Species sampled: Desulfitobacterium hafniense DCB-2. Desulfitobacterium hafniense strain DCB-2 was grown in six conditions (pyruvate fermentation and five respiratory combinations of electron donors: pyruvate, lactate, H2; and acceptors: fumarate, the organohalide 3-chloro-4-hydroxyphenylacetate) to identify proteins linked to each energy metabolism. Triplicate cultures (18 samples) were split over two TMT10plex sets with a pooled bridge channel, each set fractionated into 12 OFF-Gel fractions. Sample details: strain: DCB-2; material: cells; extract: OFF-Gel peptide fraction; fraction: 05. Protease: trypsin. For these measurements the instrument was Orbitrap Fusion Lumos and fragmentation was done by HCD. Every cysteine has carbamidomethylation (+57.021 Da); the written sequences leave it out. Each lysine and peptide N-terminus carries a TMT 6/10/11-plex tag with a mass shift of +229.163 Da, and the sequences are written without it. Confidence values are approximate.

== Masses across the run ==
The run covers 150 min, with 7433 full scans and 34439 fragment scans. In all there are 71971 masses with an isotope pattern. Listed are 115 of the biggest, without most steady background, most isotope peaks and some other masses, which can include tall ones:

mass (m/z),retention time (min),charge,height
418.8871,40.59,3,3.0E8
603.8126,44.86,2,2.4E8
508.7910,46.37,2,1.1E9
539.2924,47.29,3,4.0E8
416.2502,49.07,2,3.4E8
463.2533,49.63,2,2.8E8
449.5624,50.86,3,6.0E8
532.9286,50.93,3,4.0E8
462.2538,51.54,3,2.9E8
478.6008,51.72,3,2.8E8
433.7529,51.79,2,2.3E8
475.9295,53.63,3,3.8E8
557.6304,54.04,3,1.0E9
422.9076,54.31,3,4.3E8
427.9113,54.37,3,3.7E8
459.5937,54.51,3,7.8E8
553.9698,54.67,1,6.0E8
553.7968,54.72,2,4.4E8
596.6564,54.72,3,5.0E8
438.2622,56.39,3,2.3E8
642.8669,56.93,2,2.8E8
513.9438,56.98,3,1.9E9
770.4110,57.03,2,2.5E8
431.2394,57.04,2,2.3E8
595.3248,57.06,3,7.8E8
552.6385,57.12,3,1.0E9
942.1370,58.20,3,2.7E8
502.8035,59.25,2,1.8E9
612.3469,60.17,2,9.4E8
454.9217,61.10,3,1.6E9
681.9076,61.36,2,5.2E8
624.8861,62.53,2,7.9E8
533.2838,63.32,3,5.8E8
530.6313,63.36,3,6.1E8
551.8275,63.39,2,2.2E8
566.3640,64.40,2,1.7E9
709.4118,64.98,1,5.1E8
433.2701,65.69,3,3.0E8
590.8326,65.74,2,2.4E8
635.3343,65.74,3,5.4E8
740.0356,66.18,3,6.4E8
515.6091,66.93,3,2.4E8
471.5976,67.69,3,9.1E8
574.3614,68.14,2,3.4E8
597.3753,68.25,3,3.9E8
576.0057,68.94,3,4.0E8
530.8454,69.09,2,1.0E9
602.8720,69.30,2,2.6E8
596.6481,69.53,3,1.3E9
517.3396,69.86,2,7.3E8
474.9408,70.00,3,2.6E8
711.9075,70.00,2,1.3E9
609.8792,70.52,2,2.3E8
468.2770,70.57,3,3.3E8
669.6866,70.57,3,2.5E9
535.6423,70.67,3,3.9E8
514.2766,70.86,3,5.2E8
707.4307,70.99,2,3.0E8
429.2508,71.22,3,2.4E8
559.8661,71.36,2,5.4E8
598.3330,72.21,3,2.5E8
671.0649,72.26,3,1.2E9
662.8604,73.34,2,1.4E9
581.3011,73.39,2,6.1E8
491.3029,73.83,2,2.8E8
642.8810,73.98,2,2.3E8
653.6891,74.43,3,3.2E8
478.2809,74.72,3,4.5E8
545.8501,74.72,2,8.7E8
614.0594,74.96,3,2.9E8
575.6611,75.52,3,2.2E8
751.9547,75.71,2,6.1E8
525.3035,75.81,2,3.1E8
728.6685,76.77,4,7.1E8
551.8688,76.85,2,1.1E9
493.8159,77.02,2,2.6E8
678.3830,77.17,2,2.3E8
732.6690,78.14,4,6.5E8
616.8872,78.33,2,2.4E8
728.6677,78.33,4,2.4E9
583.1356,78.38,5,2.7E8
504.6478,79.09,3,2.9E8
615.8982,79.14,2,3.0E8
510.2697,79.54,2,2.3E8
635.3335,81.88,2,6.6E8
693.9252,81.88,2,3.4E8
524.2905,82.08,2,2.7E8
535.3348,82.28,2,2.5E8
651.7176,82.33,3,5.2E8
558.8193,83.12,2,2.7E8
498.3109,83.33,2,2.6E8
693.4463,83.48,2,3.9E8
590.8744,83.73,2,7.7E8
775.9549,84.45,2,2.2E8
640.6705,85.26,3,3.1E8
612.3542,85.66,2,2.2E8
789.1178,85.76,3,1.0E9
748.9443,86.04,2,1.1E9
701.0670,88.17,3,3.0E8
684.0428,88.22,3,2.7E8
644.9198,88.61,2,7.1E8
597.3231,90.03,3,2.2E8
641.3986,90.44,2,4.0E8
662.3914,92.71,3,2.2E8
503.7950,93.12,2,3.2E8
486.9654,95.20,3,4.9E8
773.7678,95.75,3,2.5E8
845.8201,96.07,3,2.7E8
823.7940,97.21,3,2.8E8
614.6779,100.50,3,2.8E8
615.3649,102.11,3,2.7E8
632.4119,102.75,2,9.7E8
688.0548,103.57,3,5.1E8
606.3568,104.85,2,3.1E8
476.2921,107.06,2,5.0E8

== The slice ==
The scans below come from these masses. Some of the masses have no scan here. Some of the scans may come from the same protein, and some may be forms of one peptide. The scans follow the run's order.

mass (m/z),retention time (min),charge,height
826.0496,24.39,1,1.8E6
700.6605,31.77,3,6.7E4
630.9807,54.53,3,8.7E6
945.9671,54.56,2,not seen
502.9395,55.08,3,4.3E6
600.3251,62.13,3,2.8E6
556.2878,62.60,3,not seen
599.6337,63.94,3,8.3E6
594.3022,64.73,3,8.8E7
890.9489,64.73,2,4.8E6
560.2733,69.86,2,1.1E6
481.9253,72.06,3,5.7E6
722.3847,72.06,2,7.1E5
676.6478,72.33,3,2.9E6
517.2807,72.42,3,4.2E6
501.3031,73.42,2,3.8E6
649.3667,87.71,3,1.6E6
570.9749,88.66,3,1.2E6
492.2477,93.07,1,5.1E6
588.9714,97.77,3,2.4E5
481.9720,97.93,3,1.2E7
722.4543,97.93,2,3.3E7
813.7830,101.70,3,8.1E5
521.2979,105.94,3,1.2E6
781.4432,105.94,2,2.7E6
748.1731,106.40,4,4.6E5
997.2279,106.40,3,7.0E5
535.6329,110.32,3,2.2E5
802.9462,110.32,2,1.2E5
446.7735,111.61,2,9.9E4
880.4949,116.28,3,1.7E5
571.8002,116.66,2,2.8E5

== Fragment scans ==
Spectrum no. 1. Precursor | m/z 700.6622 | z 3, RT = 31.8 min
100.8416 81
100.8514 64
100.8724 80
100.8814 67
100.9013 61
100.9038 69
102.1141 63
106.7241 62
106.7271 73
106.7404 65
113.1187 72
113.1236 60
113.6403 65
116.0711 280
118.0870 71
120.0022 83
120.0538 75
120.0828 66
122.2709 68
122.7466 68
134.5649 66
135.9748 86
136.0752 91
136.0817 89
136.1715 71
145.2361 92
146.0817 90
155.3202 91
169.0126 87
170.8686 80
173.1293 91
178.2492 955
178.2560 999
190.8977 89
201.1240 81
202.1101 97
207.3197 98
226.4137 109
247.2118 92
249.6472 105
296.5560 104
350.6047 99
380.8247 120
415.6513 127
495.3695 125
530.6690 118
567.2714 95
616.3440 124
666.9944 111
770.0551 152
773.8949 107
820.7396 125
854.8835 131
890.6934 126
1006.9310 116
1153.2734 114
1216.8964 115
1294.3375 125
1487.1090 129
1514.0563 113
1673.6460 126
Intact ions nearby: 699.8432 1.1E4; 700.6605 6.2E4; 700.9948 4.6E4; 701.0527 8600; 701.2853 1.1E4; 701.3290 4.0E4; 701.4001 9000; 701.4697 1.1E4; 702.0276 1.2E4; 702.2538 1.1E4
Candidate sequences: unassigned

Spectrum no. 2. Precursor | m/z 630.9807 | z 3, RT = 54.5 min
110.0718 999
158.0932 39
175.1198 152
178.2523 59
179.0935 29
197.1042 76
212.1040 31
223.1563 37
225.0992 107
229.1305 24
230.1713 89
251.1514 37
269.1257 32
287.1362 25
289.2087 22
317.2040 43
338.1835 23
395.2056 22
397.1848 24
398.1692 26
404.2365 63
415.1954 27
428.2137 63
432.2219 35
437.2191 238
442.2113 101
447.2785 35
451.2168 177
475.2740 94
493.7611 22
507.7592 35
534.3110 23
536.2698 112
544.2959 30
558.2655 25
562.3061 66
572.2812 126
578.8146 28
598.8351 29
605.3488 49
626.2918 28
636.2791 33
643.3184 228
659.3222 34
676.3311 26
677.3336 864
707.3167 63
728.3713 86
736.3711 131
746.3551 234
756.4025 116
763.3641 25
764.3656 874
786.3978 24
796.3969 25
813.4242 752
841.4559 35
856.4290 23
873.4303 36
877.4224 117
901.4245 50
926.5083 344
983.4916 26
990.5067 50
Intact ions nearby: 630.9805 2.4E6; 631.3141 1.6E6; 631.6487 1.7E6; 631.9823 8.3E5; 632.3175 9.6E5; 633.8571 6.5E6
Candidate sequences:
* SSASDSHLGIAGM(+15.99)QER (0.99)
Protein: histidine kinase (Dhaf_1231, B8G173)
Fragment matches:
110.0718  imm. H
158.0932  y1-NH3
175.1198  y1
197.1042  SH-CO internal
223.1563  HL-CO internal
225.0992  SH internal
230.1713  tag ion
251.1514  HL internal
287.1362  y2-NH3
289.2087  a1
317.2040  b1
338.1835  SHL internal
395.2056  SHLG internal
404.2365  b2
415.1954  y3-NH3
432.2219  y3
442.2113  b7-H2O(2+)
447.2785  a3
451.2168  b7(2+)
475.2740  b3
507.7592  b8(2+)
534.3110  a4
536.2698  b9(2+)
544.2959  b4-H2O
562.3061  b4
572.2812  y5-CH4SO
636.2791  y5
643.3184  y6-CH4SO
659.3222  b5-H2O
677.3336  b5
707.3167  y6
736.3711  a6
746.3551  b6-H2O
756.4025  y7-CH4SO
764.3656  b6
813.4242  y8-CH4SO
873.4303  a7
877.4224  y8
901.4245  b7
926.5083  y9-CH4SO
990.5067  y9

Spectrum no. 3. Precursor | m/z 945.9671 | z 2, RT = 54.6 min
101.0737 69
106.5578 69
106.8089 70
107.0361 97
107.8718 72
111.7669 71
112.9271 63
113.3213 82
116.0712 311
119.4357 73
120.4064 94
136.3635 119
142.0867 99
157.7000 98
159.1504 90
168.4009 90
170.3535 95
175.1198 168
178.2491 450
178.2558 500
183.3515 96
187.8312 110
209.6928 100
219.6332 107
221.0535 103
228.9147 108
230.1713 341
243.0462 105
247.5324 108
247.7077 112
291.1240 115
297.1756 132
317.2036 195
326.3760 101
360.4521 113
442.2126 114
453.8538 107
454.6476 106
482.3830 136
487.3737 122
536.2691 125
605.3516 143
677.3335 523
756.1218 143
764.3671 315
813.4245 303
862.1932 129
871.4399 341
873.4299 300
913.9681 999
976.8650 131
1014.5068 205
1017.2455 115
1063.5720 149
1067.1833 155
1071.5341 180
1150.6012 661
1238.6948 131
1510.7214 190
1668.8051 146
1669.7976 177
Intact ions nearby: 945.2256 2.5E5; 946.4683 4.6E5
The same neutral mass as scan 2, at another charge and at about the same time. Recurring here: scan 2's b1, b5, b6, b9(2+) and y1.
Candidate sequences:
* SSASDSHLGIAGM(+15.99)QER (0.90)
Protein: histidine kinase (Dhaf_1231, B8G173)
Fragment matches:
175.1198  y1
230.1713  tag ion
317.2036  b1
536.2691  b9(2+)
677.3335  b5
764.3671  b6
813.4245  y8-CH4SO
913.9681  precursor-CH4SO(2+)
1014.5068  b8
1063.5720  y10-CH4SO
1071.5341  b9
1150.6012  y11-CH4SO
1510.7214  y15-CH4SO

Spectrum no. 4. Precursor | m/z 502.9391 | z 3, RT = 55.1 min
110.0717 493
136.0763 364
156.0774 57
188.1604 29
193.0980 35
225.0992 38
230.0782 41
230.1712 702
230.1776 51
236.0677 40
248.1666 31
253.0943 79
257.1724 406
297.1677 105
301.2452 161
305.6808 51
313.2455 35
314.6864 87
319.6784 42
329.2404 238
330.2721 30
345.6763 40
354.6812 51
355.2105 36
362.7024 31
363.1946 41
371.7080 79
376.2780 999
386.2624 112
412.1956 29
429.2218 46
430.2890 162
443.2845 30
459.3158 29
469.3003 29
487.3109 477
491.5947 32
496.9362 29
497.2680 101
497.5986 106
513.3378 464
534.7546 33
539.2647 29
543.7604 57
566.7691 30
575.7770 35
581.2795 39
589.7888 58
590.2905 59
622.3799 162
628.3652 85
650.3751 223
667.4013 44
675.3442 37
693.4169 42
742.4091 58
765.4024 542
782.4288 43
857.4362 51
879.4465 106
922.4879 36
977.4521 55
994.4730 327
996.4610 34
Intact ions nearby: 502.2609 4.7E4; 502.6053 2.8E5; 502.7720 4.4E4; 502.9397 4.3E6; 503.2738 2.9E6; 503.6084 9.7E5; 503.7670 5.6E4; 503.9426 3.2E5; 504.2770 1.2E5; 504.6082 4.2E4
Candidate sequences:
* VTGYDNDHK (0.99)
Protein: Uncharacterized protein (Dhaf_1807, B8FQG1)
Fragment matches:
110.0717  imm. H
136.0763  imm. Y
225.0992  DH-CO internal
230.0782  DN internal
230.1712  tag ion
253.0943  DH internal
257.1724  y2(2+)
301.2452  a1
305.6808  y3-H2O(2+)
314.6864  y3(2+)
329.2404  b1
362.7024  y4-H2O(2+)
363.1946  y4-NH3(2+)
371.7080  y4(2+)
376.2780  y1
429.2218  y5(2+)
430.2890  b2
459.3158  a3
469.3003  b3-H2O
487.3109  b3
496.9362  precursor-H2O(3+)
497.2680  precursor-NH3(3+)
497.5986  precursor-NH3(3+) M+1
513.3378  y2
539.2647  y7(2+)
581.2795  y8-NH3(2+)
589.7888  y8(2+)
590.2905  y8(2+) M+1
622.3799  a4
628.3652  y3
650.3751  b4
742.4091  y4
765.4024  b5
857.4362  y5
879.4465  b6
977.4521  b7-NH3
994.4730  b7

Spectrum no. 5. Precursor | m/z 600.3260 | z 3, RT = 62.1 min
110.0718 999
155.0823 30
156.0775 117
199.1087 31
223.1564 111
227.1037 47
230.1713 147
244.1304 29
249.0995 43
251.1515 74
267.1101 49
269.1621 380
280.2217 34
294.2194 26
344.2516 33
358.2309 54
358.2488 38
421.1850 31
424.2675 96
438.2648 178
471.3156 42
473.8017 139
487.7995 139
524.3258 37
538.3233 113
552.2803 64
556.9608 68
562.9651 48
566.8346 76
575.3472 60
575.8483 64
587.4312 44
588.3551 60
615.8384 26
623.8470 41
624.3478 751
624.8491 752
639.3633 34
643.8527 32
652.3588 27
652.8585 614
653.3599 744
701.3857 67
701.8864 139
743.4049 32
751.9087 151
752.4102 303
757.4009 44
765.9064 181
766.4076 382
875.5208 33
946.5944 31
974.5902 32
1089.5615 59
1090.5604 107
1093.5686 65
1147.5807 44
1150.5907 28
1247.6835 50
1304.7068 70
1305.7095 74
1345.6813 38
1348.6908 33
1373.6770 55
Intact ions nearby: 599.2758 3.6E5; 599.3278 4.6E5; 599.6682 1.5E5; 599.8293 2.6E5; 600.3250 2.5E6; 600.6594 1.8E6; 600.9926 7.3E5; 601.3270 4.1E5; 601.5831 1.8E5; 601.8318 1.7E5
Candidate sequences:
* KQCVTGDGPEHI (0.99)
Protein: Methyltransferase type 11 (Dhaf_0981, B8FYF4)
Fragment matches:
110.0718  imm. H
155.0823  GP internal
199.1087  PE-CO internal
227.1037  PE internal
230.1713  tag ion
249.0995  EH-H2O internal
251.1515  y2-H2O
267.1101  EH internal
269.1621  y2
294.2194  b1(2+)
358.2488  b2(2+)
421.1850  GPEH internal
438.2648  b3(2+)
487.7995  b4(2+)
538.3233  b5(2+)
552.2803  y5
566.8346  b6(2+)
587.4312  b1
615.8384  b7-NH3(2+)
624.3478  b7(2+)
624.8491  b7(2+) M+1
643.8527  b8-H2O(2+)
652.8585  b8(2+)
653.3599  b8(2+) M+1
701.3857  b9(2+)
757.4009  b10-NH3(2+)
765.9064  b10(2+)
875.5208  b3
946.5944  a4
974.5902  b4
1247.6835  b7
1304.7068  b8
1305.7095  b8 M+1

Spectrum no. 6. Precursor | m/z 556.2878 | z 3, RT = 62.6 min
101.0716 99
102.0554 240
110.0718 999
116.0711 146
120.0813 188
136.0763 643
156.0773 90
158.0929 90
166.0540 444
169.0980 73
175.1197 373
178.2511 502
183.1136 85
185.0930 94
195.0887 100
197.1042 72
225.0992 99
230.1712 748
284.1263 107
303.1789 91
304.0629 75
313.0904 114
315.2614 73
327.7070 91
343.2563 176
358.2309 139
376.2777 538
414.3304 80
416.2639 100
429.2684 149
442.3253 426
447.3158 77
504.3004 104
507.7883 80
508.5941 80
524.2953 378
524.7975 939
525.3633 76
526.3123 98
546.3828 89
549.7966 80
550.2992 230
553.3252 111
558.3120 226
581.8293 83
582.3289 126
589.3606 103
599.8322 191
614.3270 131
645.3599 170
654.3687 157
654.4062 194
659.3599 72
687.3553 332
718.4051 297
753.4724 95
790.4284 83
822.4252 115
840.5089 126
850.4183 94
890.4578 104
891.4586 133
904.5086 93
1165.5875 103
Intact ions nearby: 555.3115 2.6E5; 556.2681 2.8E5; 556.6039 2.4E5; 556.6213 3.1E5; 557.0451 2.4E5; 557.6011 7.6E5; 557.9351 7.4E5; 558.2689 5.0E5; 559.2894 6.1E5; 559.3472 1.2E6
Candidate sequences:
* QAEEYYTHLQR (0.99)
Protein: Protein GrpE (grpE, B8FUN5)
Fragment matches:
101.0716  imm. Q
102.0554  imm. E
110.0718  imm. H
136.0763  imm. Y
158.0929  y1-NH3
175.1197  y1
230.1712  tag ion
303.1789  y2
358.2309  b1
416.2639  y3
429.2684  b2
553.3252  y4
558.3120  b3
654.3687  y5
659.3599  a4
687.3553  b4
822.4252  a5
850.4183  b5

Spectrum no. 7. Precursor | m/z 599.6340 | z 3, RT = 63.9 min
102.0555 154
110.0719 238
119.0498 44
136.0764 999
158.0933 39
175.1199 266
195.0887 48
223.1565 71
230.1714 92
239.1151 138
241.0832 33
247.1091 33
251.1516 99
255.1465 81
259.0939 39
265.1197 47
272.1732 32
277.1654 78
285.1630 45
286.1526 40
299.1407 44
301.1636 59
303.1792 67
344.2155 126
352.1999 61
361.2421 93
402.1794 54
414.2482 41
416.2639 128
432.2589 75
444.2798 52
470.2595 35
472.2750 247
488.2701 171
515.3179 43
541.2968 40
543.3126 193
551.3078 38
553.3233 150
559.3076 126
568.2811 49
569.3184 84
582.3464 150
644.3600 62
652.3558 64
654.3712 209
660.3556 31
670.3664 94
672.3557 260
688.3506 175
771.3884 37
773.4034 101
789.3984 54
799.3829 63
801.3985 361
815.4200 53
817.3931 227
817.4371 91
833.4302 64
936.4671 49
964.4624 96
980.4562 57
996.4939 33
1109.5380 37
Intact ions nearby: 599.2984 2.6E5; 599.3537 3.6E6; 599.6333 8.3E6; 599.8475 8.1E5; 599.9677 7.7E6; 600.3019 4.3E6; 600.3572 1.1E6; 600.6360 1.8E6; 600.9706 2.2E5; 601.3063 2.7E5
Compared with scan 6, the neutral mass is about 130.04 Da heavier. Recurring here: that scan's y1, y2 and y3.
Candidate sequences:
* NQAEEYYTH(+15.99)LQR (0.70)
Protein: Protein GrpE (grpE, B8FUN5), if the peptide is right
Fragment matches:
102.0555  imm. E
110.0719  imm. H
136.0764  imm. Y
158.0933  y1-NH3
175.1199  y1
230.1714  tag ion
241.0832  EE-H2O internal
247.1091  YT-H2O internal
259.0939  EE internal
265.1197  YT internal
285.1630  y4(2+)
286.1526  y2-NH3
303.1792  y2
344.2155  b1
416.2639  y3
444.2798  a2
472.2750  b2
515.3179  a3
543.3126  b3
551.3078  y4-H2O
569.3184  y4
644.3600  a4
652.3558  y5-H2O
670.3664  y5
672.3557  b4
773.4034  a5
801.3985  b5
815.4200  y6-H2O
833.4302  y6
936.4671  a6
964.4624  b6
996.4939  y7

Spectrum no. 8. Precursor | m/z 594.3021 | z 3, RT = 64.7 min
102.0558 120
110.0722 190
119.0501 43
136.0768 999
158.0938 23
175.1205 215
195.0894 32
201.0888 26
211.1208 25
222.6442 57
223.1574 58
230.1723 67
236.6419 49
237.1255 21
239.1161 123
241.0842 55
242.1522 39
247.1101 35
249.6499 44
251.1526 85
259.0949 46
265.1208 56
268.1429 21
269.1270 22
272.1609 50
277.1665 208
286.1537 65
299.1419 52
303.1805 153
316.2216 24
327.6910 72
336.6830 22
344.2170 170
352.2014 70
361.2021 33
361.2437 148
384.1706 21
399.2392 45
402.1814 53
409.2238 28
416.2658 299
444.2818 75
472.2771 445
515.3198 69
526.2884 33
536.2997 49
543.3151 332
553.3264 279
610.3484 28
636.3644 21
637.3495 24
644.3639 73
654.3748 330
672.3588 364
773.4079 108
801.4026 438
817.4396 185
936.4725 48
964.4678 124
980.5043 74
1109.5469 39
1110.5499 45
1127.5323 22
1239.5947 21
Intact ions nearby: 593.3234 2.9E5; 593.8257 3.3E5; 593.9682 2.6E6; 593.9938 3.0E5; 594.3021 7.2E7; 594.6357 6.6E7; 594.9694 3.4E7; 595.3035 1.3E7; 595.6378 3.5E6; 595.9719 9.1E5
Relative to scan 6, the neutral mass is about 114.04 Da heavier. Shared peaks include scan 6's y1, y2, y3, y4 and y5. Shifted by that mass: scan 6's b1 to 472.2771 (b2 here), b2 to 543.3151 (b3 here), b3 to 672.3588 (b4 here), b4 to 801.4026 (b5 here), b5 to 964.4678 (b6 here).
Candidate sequences:
* NQAEEYYTHLQR (0.99)
Protein: Protein GrpE (grpE, B8FUN5)
Fragment matches:
102.0558  imm. E
110.0722  imm. H
136.0768  imm. Y
158.0938  y1-NH3
175.1205  y1
201.0888  AE internal
211.1208  TH-CO internal
223.1574  HL-CO internal
230.1723  tag ion
237.1255  YT-CO internal
239.1161  TH internal
241.0842  EE-H2O internal
242.1522  LQ internal
247.1101  YT-H2O internal
251.1526  HL internal
259.0949  EE internal
265.1208  YT internal
277.1665  y4(2+)
286.1537  y2-NH3
303.1805  y2
316.2216  a1
327.6910  y5(2+)
344.2170  b1
352.2014  THL internal
384.1706  YTH-H2O internal
399.2392  y3-NH3
402.1814  YTH internal
409.2238  y6(2+)
416.2658  y3
444.2818  a2
472.2771  b2
515.3198  a3
526.2884  b3-NH3
536.2997  y4-NH3
543.3151  b3
553.3264  y4
636.3644  y5-H2O
637.3495  y5-NH3
644.3639  a4
654.3748  y5
672.3588  b4
773.4079  a5
801.4026  b5
817.4396  y6
936.4725  a6
964.4678  b6
980.5043  y7
1109.5469  y8
1110.5499  y8 M+1
1127.5323  b7

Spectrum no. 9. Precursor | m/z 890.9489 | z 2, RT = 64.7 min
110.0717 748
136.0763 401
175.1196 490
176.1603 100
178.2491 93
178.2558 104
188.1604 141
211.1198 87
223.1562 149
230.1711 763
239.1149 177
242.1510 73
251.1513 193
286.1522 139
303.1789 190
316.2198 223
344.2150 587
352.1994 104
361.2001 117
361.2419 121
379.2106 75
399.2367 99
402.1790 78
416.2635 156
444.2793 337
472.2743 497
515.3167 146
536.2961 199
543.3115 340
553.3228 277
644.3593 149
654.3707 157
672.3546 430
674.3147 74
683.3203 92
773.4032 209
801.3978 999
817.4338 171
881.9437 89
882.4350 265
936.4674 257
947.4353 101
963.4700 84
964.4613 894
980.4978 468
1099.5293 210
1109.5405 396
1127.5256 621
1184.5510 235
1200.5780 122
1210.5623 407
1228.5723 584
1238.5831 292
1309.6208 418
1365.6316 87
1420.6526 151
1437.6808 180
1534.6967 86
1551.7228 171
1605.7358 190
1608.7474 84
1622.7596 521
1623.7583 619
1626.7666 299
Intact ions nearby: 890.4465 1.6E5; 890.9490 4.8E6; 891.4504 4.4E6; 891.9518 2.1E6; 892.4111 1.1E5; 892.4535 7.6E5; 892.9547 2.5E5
The same neutral mass as scan 8, at another charge and at about the same time. The peaks in common include that scan's y1, y2, y3, y4, y5, y6, y7 and y8.
Candidate sequences:
* NQAEEYYTHLQR (0.99)
Protein: Protein GrpE (grpE, B8FUN5)
Fragment matches:
110.0717  imm. H
136.0763  imm. Y
175.1196  y1
211.1198  TH-CO internal
223.1562  HL-CO internal
230.1711  tag ion
239.1149  TH internal
242.1510  LQ internal
251.1513  HL internal
286.1522  y2-NH3
303.1789  y2
316.2198  a1
344.2150  b1
352.1994  THL internal
379.2106  HLQ internal
399.2367  y3-NH3
402.1790  YTH internal
416.2635  y3
444.2793  a2
472.2743  b2
515.3167  a3
536.2961  y4-NH3
543.3115  b3
553.3228  y4
644.3593  a4
654.3707  y5
672.3546  b4
674.3147  b9-H2O(2+)
683.3203  b9(2+)
773.4032  a5
801.3978  b5
817.4338  y6
881.9437  precursor-H2O(2+)
882.4350  precursor-NH3(2+)
936.4674  a6
947.4353  b6-NH3
963.4700  y7-NH3
964.4613  b6
980.4978  y7
1099.5293  a7
1109.5405  y8
1127.5256  b7
1200.5780  a8
1210.5623  b8-H2O
1228.5723  b8
1238.5831  y9
1309.6208  y10
1365.6316  b9
1420.6526  y11-NH3
1437.6808  y11

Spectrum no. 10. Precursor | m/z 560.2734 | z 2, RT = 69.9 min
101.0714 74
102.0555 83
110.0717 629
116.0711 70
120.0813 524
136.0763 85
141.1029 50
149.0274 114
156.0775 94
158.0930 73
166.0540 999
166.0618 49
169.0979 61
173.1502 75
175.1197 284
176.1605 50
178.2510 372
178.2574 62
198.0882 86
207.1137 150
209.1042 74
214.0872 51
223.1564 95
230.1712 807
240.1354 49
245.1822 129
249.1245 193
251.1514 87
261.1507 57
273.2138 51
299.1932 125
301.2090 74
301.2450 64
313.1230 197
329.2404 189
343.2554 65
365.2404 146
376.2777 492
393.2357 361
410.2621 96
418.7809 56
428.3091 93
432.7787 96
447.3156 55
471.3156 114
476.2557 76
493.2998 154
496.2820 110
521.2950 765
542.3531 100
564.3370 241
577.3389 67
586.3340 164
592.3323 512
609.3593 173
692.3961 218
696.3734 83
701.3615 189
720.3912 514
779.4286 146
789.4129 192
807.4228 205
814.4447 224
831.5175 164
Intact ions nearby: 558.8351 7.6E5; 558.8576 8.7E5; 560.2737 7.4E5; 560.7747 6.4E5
Candidate sequences:
* YQAQSFM(+15.99) (0.99)
Protein: Transcriptional regulator, MarR family (Dhaf_0324, B8G0X2)
Fragment matches:
101.0714  imm. Q
102.0555  y1-CH4SO
120.0813  imm. F
136.0763  imm. Y
166.0540  y1
230.1712  tag ion
249.1245  y2-CH4SO
313.1230  y2
365.2404  a1
393.2357  b1
493.2998  a2
521.2950  b2
564.3370  a3
592.3323  b3
692.3961  a4
720.3912  b4
779.4286  a5
789.4129  b5-H2O
807.4228  b5

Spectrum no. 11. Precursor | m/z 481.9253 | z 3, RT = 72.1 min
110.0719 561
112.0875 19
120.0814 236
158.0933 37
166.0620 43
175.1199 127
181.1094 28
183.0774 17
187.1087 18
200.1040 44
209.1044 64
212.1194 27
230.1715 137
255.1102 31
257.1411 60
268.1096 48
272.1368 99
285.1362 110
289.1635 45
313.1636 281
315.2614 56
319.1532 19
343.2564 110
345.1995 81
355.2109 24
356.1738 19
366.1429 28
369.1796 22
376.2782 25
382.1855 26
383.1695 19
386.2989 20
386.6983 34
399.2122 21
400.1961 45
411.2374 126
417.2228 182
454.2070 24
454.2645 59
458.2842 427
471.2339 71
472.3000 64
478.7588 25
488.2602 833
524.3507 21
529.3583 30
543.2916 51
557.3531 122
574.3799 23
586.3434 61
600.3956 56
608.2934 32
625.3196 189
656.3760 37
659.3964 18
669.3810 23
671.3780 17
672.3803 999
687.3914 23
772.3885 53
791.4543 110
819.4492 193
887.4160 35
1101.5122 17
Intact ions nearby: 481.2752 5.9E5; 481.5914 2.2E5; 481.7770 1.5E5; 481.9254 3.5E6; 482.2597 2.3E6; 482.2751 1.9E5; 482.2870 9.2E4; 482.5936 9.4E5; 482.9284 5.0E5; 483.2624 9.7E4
Candidate sequences:
* LDVDFHAQNR (0.99)
Protein: histidine kinase (Dhaf_1231, B8G173)
Fragment matches:
110.0719  imm. H
112.0875  imm. R-NH3
120.0814  imm. F
158.0933  y1-NH3
175.1199  y1
181.1094  HA-CO internal
200.1040  AQ internal
209.1044  HA internal
230.1715  tag ion
257.1411  FH-CO internal
272.1368  y2-NH3
285.1362  FH internal
289.1635  y2
313.1636  y5(2+)
315.2614  a1
343.2564  b1
356.1738  FHA internal
386.6983  y6(2+)
399.2122  y3-H2O
400.1961  y3-NH3
417.2228  y3
458.2842  b2
471.2339  y4-NH3
478.7588  b6(2+)
488.2602  y4
529.3583  a3
557.3531  b3
608.2934  y5-NH3
625.3196  y5
672.3803  b4
772.3885  y6
791.4543  a5
819.4492  b5
887.4160  y7
1101.5122  y9

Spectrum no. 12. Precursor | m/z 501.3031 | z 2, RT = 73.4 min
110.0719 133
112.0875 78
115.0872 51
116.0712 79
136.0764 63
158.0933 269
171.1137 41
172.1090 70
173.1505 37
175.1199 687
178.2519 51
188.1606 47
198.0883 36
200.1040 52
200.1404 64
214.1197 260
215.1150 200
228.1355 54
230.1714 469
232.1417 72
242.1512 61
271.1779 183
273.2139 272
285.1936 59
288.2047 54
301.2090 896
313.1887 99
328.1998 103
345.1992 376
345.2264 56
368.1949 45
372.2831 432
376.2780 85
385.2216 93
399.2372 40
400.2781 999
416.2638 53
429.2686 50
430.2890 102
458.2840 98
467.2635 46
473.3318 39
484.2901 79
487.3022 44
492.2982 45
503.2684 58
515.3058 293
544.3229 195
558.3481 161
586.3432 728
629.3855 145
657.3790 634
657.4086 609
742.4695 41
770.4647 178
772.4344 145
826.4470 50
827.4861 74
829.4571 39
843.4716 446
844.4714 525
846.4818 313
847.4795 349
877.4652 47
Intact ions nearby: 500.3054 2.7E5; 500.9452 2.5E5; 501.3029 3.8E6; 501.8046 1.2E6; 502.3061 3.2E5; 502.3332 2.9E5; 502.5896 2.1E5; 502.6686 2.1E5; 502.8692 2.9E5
Candidate sequences:
* DLGAALGR (0.99)
Protein: Extracellular solute-binding protein family 3 (Dhaf_3796, B8FRQ2)
Fragment matches:
112.0875  imm. R-NH3
158.0933  y1-NH3
175.1199  y1
200.1040  GAA internal
215.1150  y2-NH3
230.1714  tag ion
232.1417  y2
242.1512  LGA internal
313.1887  LGAA internal
328.1998  y3-NH3
345.1992  b1
345.2264  y3
399.2372  y4-NH3
416.2638  y4
430.2890  a2
458.2840  b2
487.3022  y5
492.2982  precursor-H2O(2+)
515.3058  b3
544.3229  y6
558.3481  a4
586.3432  b4
629.3855  a5
657.3790  b5
657.4086  y7
742.4695  a6
770.4647  b6
827.4861  b7

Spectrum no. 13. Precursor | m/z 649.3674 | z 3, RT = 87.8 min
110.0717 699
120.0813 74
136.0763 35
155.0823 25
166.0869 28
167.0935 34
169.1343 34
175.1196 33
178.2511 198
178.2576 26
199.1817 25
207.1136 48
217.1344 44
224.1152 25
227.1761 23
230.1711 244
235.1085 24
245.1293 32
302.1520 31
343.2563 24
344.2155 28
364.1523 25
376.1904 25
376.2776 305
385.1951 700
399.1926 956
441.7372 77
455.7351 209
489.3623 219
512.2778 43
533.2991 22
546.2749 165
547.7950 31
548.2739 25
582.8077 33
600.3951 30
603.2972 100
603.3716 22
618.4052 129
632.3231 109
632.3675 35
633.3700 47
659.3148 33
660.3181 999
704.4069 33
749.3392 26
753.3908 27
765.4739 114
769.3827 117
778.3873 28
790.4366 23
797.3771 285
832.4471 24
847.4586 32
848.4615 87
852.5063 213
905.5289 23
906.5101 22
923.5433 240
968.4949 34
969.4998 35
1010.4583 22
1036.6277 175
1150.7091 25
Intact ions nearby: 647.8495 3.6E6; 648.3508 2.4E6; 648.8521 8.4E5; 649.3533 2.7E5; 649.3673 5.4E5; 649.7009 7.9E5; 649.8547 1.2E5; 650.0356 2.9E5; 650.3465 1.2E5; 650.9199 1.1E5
Candidate sequences:
* NSDGGHIIASFEIK (0.99)
Protein: Uncharacterized protein (Dhaf_1807, B8FQG1)
Fragment matches:
110.0717  imm. H
120.0813  imm. F
199.1817  II-CO internal
207.1136  SF-CO internal
227.1761  II internal
230.1711  tag ion
235.1085  SF internal
344.2155  b1
364.1523  SFE internal
376.2776  y1
399.1926  b6(2+)
455.7351  b7(2+)
489.3623  y2
512.2778  b8(2+)
546.2749  b3
547.7950  b9(2+)
600.3951  y3-H2O
603.2972  b4
618.4052  y3
632.3231  a5
660.3181  b5
765.4739  y4
769.3827  a6
797.3771  b6
852.5063  y5
905.5289  y6-H2O
906.5101  y6-NH3
923.5433  y6
1036.6277  y7

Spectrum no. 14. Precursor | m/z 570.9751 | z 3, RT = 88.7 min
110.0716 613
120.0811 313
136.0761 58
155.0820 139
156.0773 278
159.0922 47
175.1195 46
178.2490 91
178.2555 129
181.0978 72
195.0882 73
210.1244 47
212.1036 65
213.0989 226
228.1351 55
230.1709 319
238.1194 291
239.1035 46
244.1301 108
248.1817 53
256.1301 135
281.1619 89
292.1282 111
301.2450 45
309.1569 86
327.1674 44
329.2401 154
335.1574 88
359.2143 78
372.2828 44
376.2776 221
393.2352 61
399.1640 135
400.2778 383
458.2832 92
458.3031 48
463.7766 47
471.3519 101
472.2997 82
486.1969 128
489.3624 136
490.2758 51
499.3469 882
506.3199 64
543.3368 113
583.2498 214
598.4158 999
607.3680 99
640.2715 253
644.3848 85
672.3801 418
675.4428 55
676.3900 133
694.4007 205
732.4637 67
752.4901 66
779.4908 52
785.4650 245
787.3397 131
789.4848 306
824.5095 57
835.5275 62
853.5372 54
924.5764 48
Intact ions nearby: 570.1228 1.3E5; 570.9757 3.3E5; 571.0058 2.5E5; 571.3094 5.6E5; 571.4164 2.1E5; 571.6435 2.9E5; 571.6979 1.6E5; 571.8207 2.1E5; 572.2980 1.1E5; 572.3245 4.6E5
Candidate sequences:
* VAVVPGTAFGPSGEGH (0.99)
Protein: Aminotransferase (Dhaf_2403, B8FTJ7)
Fragment matches:
110.0716  imm. H
120.0811  imm. F
155.0820  PG internal
156.0773  y1
195.0882  y2-H2O
213.0989  y2
230.1709  tag ion
238.1194  PGT-H2O internal
256.1301  PGT internal
292.1282  y6(2+)
301.2450  a1
327.1674  PGTA internal
329.2401  b1
372.2828  a2
399.1640  y4
400.2778  b2
471.3519  a3
486.1969  y5
499.3469  b3
583.2498  y6
598.4158  b4
640.2715  y7
752.4901  b6
787.3397  y8
835.5275  b7-H2O
853.5372  b7
924.5764  b8

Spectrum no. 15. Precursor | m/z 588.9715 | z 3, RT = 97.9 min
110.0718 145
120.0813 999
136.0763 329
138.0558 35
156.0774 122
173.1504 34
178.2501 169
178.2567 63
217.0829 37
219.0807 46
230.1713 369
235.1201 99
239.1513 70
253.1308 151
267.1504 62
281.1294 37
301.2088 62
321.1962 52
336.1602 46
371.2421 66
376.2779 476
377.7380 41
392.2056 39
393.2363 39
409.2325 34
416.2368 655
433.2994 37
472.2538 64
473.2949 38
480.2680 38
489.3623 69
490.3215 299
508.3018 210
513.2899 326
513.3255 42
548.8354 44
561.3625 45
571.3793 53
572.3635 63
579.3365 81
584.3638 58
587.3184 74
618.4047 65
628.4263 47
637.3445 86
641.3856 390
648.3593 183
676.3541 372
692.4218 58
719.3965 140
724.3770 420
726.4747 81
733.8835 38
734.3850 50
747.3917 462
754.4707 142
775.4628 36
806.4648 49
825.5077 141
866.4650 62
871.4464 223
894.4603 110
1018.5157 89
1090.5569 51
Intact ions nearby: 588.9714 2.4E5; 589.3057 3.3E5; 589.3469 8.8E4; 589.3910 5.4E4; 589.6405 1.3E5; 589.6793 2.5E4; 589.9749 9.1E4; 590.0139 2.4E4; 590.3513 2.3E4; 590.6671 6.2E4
Candidate sequences:
* ADPYAFFSEVRPH (0.99)
Protein: 1,4-alpha-glucan branching enzyme GlgB (glgB, Q24VW3)
Fragment matches:
110.0718  imm. H
120.0813  imm. F
136.0763  imm. Y
156.0774  y1
217.0829  SE internal
230.1713  tag ion
235.1201  y2-H2O
253.1308  y2
301.2088  b1
392.2056  y3-NH3
409.2325  y3
416.2368  b2
472.2538  SEVR internal
508.3018  y4
513.2899  b3
637.3445  y5
648.3593  a4
676.3541  b4
719.3965  a5
724.3770  y6
747.3917  b5
866.4650  a6
871.4464  y7
894.4603  b6
1018.5157  y8

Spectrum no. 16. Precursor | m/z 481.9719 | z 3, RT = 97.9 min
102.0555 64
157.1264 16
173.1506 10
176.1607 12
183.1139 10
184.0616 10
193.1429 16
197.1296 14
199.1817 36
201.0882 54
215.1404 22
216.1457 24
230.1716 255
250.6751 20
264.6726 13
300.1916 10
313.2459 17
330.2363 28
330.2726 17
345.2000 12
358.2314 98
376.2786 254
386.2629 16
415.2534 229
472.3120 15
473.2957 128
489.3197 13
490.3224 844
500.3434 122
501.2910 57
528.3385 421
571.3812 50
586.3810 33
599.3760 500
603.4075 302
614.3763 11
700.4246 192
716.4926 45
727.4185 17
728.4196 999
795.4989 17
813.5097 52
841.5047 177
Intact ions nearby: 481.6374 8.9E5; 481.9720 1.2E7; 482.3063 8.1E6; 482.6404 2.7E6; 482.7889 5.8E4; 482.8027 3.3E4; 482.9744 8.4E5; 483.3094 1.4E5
Candidate sequences:
* QGLAELLNK (0.99)
Protein: Transcriptional regulator, MarR family (Dhaf_0324, B8G0X2)
Fragment matches:
102.0555  imm. E
201.0882  AE internal
230.1716  tag ion
330.2363  a1
358.2314  b1
376.2786  y1
415.2534  b2
472.3120  y2-H2O
473.2957  y2-NH3
490.3224  y2
500.3434  a3
528.3385  b3
571.3812  a4
586.3810  y3-NH3
599.3760  b4
603.4075  y3
700.4246  a5
716.4926  y4
728.4196  b5
813.5097  a6
841.5047  b6

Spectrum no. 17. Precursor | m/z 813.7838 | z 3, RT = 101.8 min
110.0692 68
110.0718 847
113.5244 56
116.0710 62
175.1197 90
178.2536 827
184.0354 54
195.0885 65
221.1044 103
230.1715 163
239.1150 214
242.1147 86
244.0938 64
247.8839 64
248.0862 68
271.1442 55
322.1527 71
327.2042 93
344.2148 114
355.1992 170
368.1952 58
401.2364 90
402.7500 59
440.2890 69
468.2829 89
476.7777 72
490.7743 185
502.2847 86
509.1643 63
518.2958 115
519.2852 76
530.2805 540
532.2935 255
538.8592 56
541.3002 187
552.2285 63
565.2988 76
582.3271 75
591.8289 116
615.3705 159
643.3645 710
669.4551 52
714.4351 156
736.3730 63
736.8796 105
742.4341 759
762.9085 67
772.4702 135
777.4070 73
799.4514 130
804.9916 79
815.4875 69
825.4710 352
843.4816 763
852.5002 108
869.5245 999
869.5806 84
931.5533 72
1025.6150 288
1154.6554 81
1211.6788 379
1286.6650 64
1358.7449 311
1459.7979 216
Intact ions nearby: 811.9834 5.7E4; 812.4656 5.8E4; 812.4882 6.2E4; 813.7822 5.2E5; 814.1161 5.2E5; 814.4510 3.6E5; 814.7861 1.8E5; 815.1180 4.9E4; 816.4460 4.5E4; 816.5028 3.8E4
Candidate sequences:
* NGELVTHTFGEGVPSGLLNLR (0.99)
Protein: histidine kinase (Dhaf_1231, B8G173)
Fragment matches:
110.0718  imm. H
175.1197  y1
221.1044  TH-H2O internal
230.1715  tag ion
239.1150  TH internal
242.1147  PSG internal
244.0938  GEG internal
344.2148  b1
355.1992  PSGL internal
401.2364  b2
468.2829  PSGLL internal
490.7743  b7(2+)
502.2847  a3
530.2805  b3
532.2935  b8-H2O(2+)
541.3002  b8(2+)
582.3271  PSGLLN internal
615.3705  a4
643.3645  b4
714.4351  a5
736.3730  b12(2+)
736.8796  b12(2+) M+1
742.4341  b5
772.4702  y7
815.4875  a6
825.4710  b6-H2O
843.4816  b6
852.5002  y8-NH3
869.5245  y8
1025.6150  y10
1154.6554  y11
1211.6788  y12
1358.7449  y13
1459.7979  y14

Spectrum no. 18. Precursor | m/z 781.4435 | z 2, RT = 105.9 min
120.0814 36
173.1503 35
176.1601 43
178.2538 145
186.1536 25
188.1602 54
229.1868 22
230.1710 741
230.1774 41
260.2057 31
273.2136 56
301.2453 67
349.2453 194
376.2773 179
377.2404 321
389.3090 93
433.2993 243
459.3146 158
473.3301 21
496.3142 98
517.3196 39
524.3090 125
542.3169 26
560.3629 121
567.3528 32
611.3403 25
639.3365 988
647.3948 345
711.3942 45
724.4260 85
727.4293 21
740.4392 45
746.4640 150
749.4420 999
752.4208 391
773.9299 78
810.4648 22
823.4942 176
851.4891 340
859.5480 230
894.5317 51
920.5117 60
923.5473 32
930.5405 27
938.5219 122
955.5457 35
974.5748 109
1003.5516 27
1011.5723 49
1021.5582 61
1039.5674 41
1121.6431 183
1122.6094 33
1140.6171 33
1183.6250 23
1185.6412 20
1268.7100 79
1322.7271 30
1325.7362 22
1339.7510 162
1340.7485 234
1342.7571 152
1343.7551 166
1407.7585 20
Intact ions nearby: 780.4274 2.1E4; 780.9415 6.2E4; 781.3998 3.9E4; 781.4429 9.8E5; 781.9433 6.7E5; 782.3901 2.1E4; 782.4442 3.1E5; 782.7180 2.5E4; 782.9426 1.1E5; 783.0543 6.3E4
Candidate sequences:
* FFDLVSTM(+15.99)K (0.99)
Protein: Aminotransferase (Dhaf_2403, B8FTJ7)
Fragment matches:
120.0814  imm. F
230.1710  tag ion
349.2453  a1
376.2773  y1
377.2404  b1
459.3146  y2-CH4SO
496.3142  a2
524.3090  b2
560.3629  y3-CH4SO
611.3403  a3
639.3365  b3
647.3948  y4-CH4SO
711.3942  y4
724.4260  a4
746.4640  y5-CH4SO
749.4420  precursor-CH4SO(2+)
752.4208  b4
810.4648  y5
823.4942  a5
851.4891  b5
859.5480  y6-CH4SO
920.5117  b6-H2O
923.5473  y6
938.5219  b6
974.5748  y7-CH4SO
1011.5723  a7
1021.5582  b7-H2O
1039.5674  b7
1121.6431  y8-CH4SO
1122.6094  b8-CH4SO
1185.6412  y8

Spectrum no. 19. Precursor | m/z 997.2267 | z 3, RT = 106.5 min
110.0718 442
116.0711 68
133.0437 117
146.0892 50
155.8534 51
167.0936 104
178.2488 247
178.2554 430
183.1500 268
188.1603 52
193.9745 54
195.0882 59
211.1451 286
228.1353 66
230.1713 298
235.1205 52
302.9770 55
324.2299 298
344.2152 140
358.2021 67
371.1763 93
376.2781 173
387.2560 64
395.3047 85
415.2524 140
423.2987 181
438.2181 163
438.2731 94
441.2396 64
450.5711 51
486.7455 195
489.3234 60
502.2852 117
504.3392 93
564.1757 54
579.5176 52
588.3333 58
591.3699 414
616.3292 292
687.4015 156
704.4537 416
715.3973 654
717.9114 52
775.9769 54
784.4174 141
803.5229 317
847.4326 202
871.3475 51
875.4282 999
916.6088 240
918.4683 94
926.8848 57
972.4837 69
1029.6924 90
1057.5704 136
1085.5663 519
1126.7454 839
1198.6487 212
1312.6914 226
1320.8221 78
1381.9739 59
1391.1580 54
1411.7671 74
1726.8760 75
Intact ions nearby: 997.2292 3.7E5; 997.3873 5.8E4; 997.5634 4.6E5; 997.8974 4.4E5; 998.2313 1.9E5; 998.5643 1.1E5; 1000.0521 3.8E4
Candidate sequences:
* NASGGVCPLLNVEEGHPLLVISQK (0.99)
Protein: Transcriptional regulator, GntR family (Dhaf_1606, B8FPD0)
Fragment matches:
110.0718  imm. H
133.0437  imm. C(cam)
167.0936  GH-CO internal
183.1500  PL-CO internal
195.0882  GH internal
211.1451  PL internal
228.1353  LN internal
230.1713  tag ion
235.1205  HP internal
324.2299  PLL internal
344.2152  b1
371.1763  CPL internal
376.2781  y1
387.2560  a2
415.2524  b2
423.2987  PLLV internal
438.2731  PLLN internal
502.2852  b3
504.3392  y2
588.3333  a5
591.3699  y3
616.3292  b5
687.4015  a6
704.4537  y4
715.3973  b6
803.5229  y5
847.4326  a7
875.4282  b7
916.6088  y6
972.4837  b8
1029.6924  y7
1057.5704  a9
1085.5663  b9
1126.7454  y8
1198.6487  b10
1312.6914  b11
1320.8221  y10
1411.7671  b12
1726.8760  b15

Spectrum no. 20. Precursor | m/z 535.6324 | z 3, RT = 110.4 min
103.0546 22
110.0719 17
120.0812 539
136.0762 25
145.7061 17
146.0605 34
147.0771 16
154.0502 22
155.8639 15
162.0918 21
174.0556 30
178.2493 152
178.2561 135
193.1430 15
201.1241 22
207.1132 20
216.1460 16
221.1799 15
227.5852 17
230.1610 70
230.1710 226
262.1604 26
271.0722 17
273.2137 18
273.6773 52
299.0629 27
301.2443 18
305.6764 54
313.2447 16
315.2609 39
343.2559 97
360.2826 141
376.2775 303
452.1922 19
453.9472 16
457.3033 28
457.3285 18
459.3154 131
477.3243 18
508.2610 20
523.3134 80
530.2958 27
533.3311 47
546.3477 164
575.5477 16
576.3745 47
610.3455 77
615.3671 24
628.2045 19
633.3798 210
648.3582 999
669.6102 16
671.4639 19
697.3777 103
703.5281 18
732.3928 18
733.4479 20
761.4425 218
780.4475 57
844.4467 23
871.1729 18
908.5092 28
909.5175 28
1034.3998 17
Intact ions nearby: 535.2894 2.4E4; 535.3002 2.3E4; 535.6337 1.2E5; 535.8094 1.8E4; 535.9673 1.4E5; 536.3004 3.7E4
Candidate sequences:
* IW(+3.99)DIFSSM(+15.99)K (0.90)
Protein: ResB family protein (Dhaf_3358, B8G2M6)
Fragment matches:
120.0812  imm. F
230.1610  y2-CH4SO(2+)
230.1710  tag ion
262.1604  y2(2+)
273.6773  y3-CH4SO(2+)
305.6764  y3(2+)
315.2609  a1
343.2559  b1
376.2775  y1
459.3154  y2-CH4SO
523.3134  y2
533.3311  b2
546.3477  y3-CH4SO
610.3455  y3
633.3798  y4-CH4SO
648.3582  b3
697.3777  y4
733.4479  a4
761.4425  b4
780.4475  y5-CH4SO
844.4467  y5
908.5092  b5
909.5175  b5 M+1

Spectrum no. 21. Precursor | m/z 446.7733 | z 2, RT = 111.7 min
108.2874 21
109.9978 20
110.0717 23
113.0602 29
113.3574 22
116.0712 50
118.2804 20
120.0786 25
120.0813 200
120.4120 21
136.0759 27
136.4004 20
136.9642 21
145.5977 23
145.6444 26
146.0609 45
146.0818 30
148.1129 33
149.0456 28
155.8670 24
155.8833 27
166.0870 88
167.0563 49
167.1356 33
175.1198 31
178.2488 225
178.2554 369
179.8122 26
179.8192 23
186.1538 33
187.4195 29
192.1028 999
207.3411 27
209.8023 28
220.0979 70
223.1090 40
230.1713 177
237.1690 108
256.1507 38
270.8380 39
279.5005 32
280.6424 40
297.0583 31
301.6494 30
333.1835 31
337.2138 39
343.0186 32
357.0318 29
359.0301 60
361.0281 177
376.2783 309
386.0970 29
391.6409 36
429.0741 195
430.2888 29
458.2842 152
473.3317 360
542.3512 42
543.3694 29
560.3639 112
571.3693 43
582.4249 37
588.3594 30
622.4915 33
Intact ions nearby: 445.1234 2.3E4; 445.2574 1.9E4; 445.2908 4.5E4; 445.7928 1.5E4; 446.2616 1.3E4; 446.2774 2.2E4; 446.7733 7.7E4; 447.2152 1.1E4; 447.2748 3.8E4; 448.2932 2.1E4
Candidate sequences: no confident match

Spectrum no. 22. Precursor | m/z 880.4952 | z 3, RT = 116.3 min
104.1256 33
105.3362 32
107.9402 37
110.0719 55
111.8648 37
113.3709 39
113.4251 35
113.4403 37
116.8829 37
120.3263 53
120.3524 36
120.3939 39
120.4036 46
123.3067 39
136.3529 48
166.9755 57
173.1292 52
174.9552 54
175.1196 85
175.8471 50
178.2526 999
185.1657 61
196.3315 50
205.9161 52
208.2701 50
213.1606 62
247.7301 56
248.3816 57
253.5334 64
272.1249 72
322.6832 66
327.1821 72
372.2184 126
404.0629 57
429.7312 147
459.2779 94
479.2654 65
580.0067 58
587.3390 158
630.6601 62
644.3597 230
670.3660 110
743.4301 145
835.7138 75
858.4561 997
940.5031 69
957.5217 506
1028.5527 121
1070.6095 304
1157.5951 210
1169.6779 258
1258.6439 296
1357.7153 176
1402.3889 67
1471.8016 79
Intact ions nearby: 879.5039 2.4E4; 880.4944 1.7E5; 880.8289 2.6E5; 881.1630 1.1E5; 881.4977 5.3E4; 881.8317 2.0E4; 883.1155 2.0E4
Candidate sequences:
* GTAQGVDVLVIVTEASTVSAHTVR (0.99)
Protein: Cobyrinic acid ac-diamide synthase (Dhaf_2799, B8FXA4)
Fragment matches:
110.0719  imm. H
175.1196  y1
185.1657  VL-CO internal
213.1606  VL internal
272.1249  GVD internal
459.2779  b3
479.2654  y9(2+)
587.3390  b4
644.3597  b5
670.3660  y6
743.4301  b6
858.4561  b7
940.5031  b8-NH3
957.5217  b8
1028.5527  y10
1070.6095  b9
1157.5951  y11
1169.6779  b10
1258.6439  y12
1357.7153  y13

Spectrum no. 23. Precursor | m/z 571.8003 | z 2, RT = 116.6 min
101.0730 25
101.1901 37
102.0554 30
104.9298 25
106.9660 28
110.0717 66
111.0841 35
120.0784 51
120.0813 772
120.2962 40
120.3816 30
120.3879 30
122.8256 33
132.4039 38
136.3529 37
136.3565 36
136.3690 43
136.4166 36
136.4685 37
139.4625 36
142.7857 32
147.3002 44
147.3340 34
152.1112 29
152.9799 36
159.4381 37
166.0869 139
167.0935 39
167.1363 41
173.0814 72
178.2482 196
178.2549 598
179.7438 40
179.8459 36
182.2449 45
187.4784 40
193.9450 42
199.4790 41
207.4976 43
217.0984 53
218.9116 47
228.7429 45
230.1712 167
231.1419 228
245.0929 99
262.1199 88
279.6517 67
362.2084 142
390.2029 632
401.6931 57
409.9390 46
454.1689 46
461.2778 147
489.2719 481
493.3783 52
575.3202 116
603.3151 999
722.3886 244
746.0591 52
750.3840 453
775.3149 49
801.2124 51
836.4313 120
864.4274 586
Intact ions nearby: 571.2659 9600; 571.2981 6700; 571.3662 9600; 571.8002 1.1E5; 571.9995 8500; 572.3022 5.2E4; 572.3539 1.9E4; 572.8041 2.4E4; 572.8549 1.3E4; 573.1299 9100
Candidate sequences: unidentified

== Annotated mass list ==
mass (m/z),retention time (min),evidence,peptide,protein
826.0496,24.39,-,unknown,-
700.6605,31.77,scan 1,unknown,-
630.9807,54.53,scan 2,SSASDSHLGIAGM(+15.99)QER,histidine kinase (B8G173)
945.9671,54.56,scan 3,SSASDSHLGIAGM(+15.99)QER,histidine kinase (B8G173)
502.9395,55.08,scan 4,VTGYDNDHK,Uncharacterized protein (B8FQG1)
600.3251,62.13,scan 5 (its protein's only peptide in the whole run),KQCVTGDGPEHI,Methyltransferase type 11 (B8FYF4) (rests on one peptide)
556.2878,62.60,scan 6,QAEEYYTHLQR,grpE
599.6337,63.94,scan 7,NQAEEYYTH(+15.99)LQR (uncertain),"grpE, if the peptide is right"
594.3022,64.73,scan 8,NQAEEYYTHLQR,grpE
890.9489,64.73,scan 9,NQAEEYYTHLQR,grpE
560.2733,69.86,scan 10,YQAQSFM(+15.99),"Transcriptional regulator, MarR family (B8G0X2)"
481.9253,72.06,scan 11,LDVDFHAQNR,histidine kinase (B8G173)
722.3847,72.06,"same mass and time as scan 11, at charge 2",LDVDFHAQNR,histidine kinase (B8G173)
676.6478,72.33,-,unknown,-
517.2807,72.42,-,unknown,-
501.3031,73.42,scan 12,DLGAALGR,Extracellular solute-binding protein family 3 (B8FRQ2)
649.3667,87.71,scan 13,NSDGGHIIASFEIK,Uncharacterized protein (B8FQG1)
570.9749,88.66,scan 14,VAVVPGTAFGPSGEGH,Aminotransferase (B8FTJ7)
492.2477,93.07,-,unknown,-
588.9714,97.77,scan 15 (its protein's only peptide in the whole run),ADPYAFFSEVRPH,glgB (rests on one peptide)
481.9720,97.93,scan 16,QGLAELLNK,"Transcriptional regulator, MarR family (B8G0X2)"
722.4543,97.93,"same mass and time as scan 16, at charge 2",QGLAELLNK,"Transcriptional regulator, MarR family (B8G0X2)"
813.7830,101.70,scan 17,NGELVTHTFGEGVPSGLLNLR,histidine kinase (B8G173)
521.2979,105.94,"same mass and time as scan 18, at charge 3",FFDLVSTM(+15.99)K,Aminotransferase (B8FTJ7)
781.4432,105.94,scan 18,FFDLVSTM(+15.99)K,Aminotransferase (B8FTJ7)
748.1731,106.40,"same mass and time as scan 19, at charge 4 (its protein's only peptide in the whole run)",NASGGVCPLLNVEEGHPLLVISQK,"Transcriptional regulator, GntR family (B8FPD0) (rests on one peptide)"
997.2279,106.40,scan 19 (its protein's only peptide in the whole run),NASGGVCPLLNVEEGHPLLVISQK,"Transcriptional regulator, GntR family (B8FPD0) (rests on one peptide)"
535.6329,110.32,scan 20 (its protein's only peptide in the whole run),IW(+3.99)DIFSSM(+15.99)K,ResB family protein (B8G2M6) (rests on one peptide)
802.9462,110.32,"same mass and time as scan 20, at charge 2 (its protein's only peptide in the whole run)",IW(+3.99)DIFSSM(+15.99)K,ResB family protein (B8G2M6) (rests on one peptide)
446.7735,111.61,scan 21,unknown,-
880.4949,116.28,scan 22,GTAQGVDVLVIVTEASTVSAHTVR,Cobyrinic acid ac-diamide synthase (B8FXA4)
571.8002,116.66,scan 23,unknown,-

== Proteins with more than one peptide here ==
- Scans 2, 3, 11 and 17: 3 peptides of histidine kinase (Dhaf_1231, B8G173). These scans cover residues 101-121, 366-375 and 438-453 of its 482 residues.
- Scans 4 and 13: 2 peptides of Uncharacterized protein (Dhaf_1807, B8FQG1). These scans cover residues 95-108 and 136-144 of its 191 residues.
- Scans 6, 8 and 9: 2 peptides of Protein GrpE (grpE, B8FUN5). These scans cover residues 73-84 of its 213 residues. Scan 7 may belong here too.
- Scans 10 and 16: 2 peptides of Transcriptional regulator, MarR family (Dhaf_0324, B8G0X2). These scans cover residues 22-28 and 67-75 of its 203 residues.
- Scans 14 and 18: 2 peptides of Aminotransferase (Dhaf_2403, B8FTJ7). These scans cover residues 20-28 and 344-359 of its 387 residues.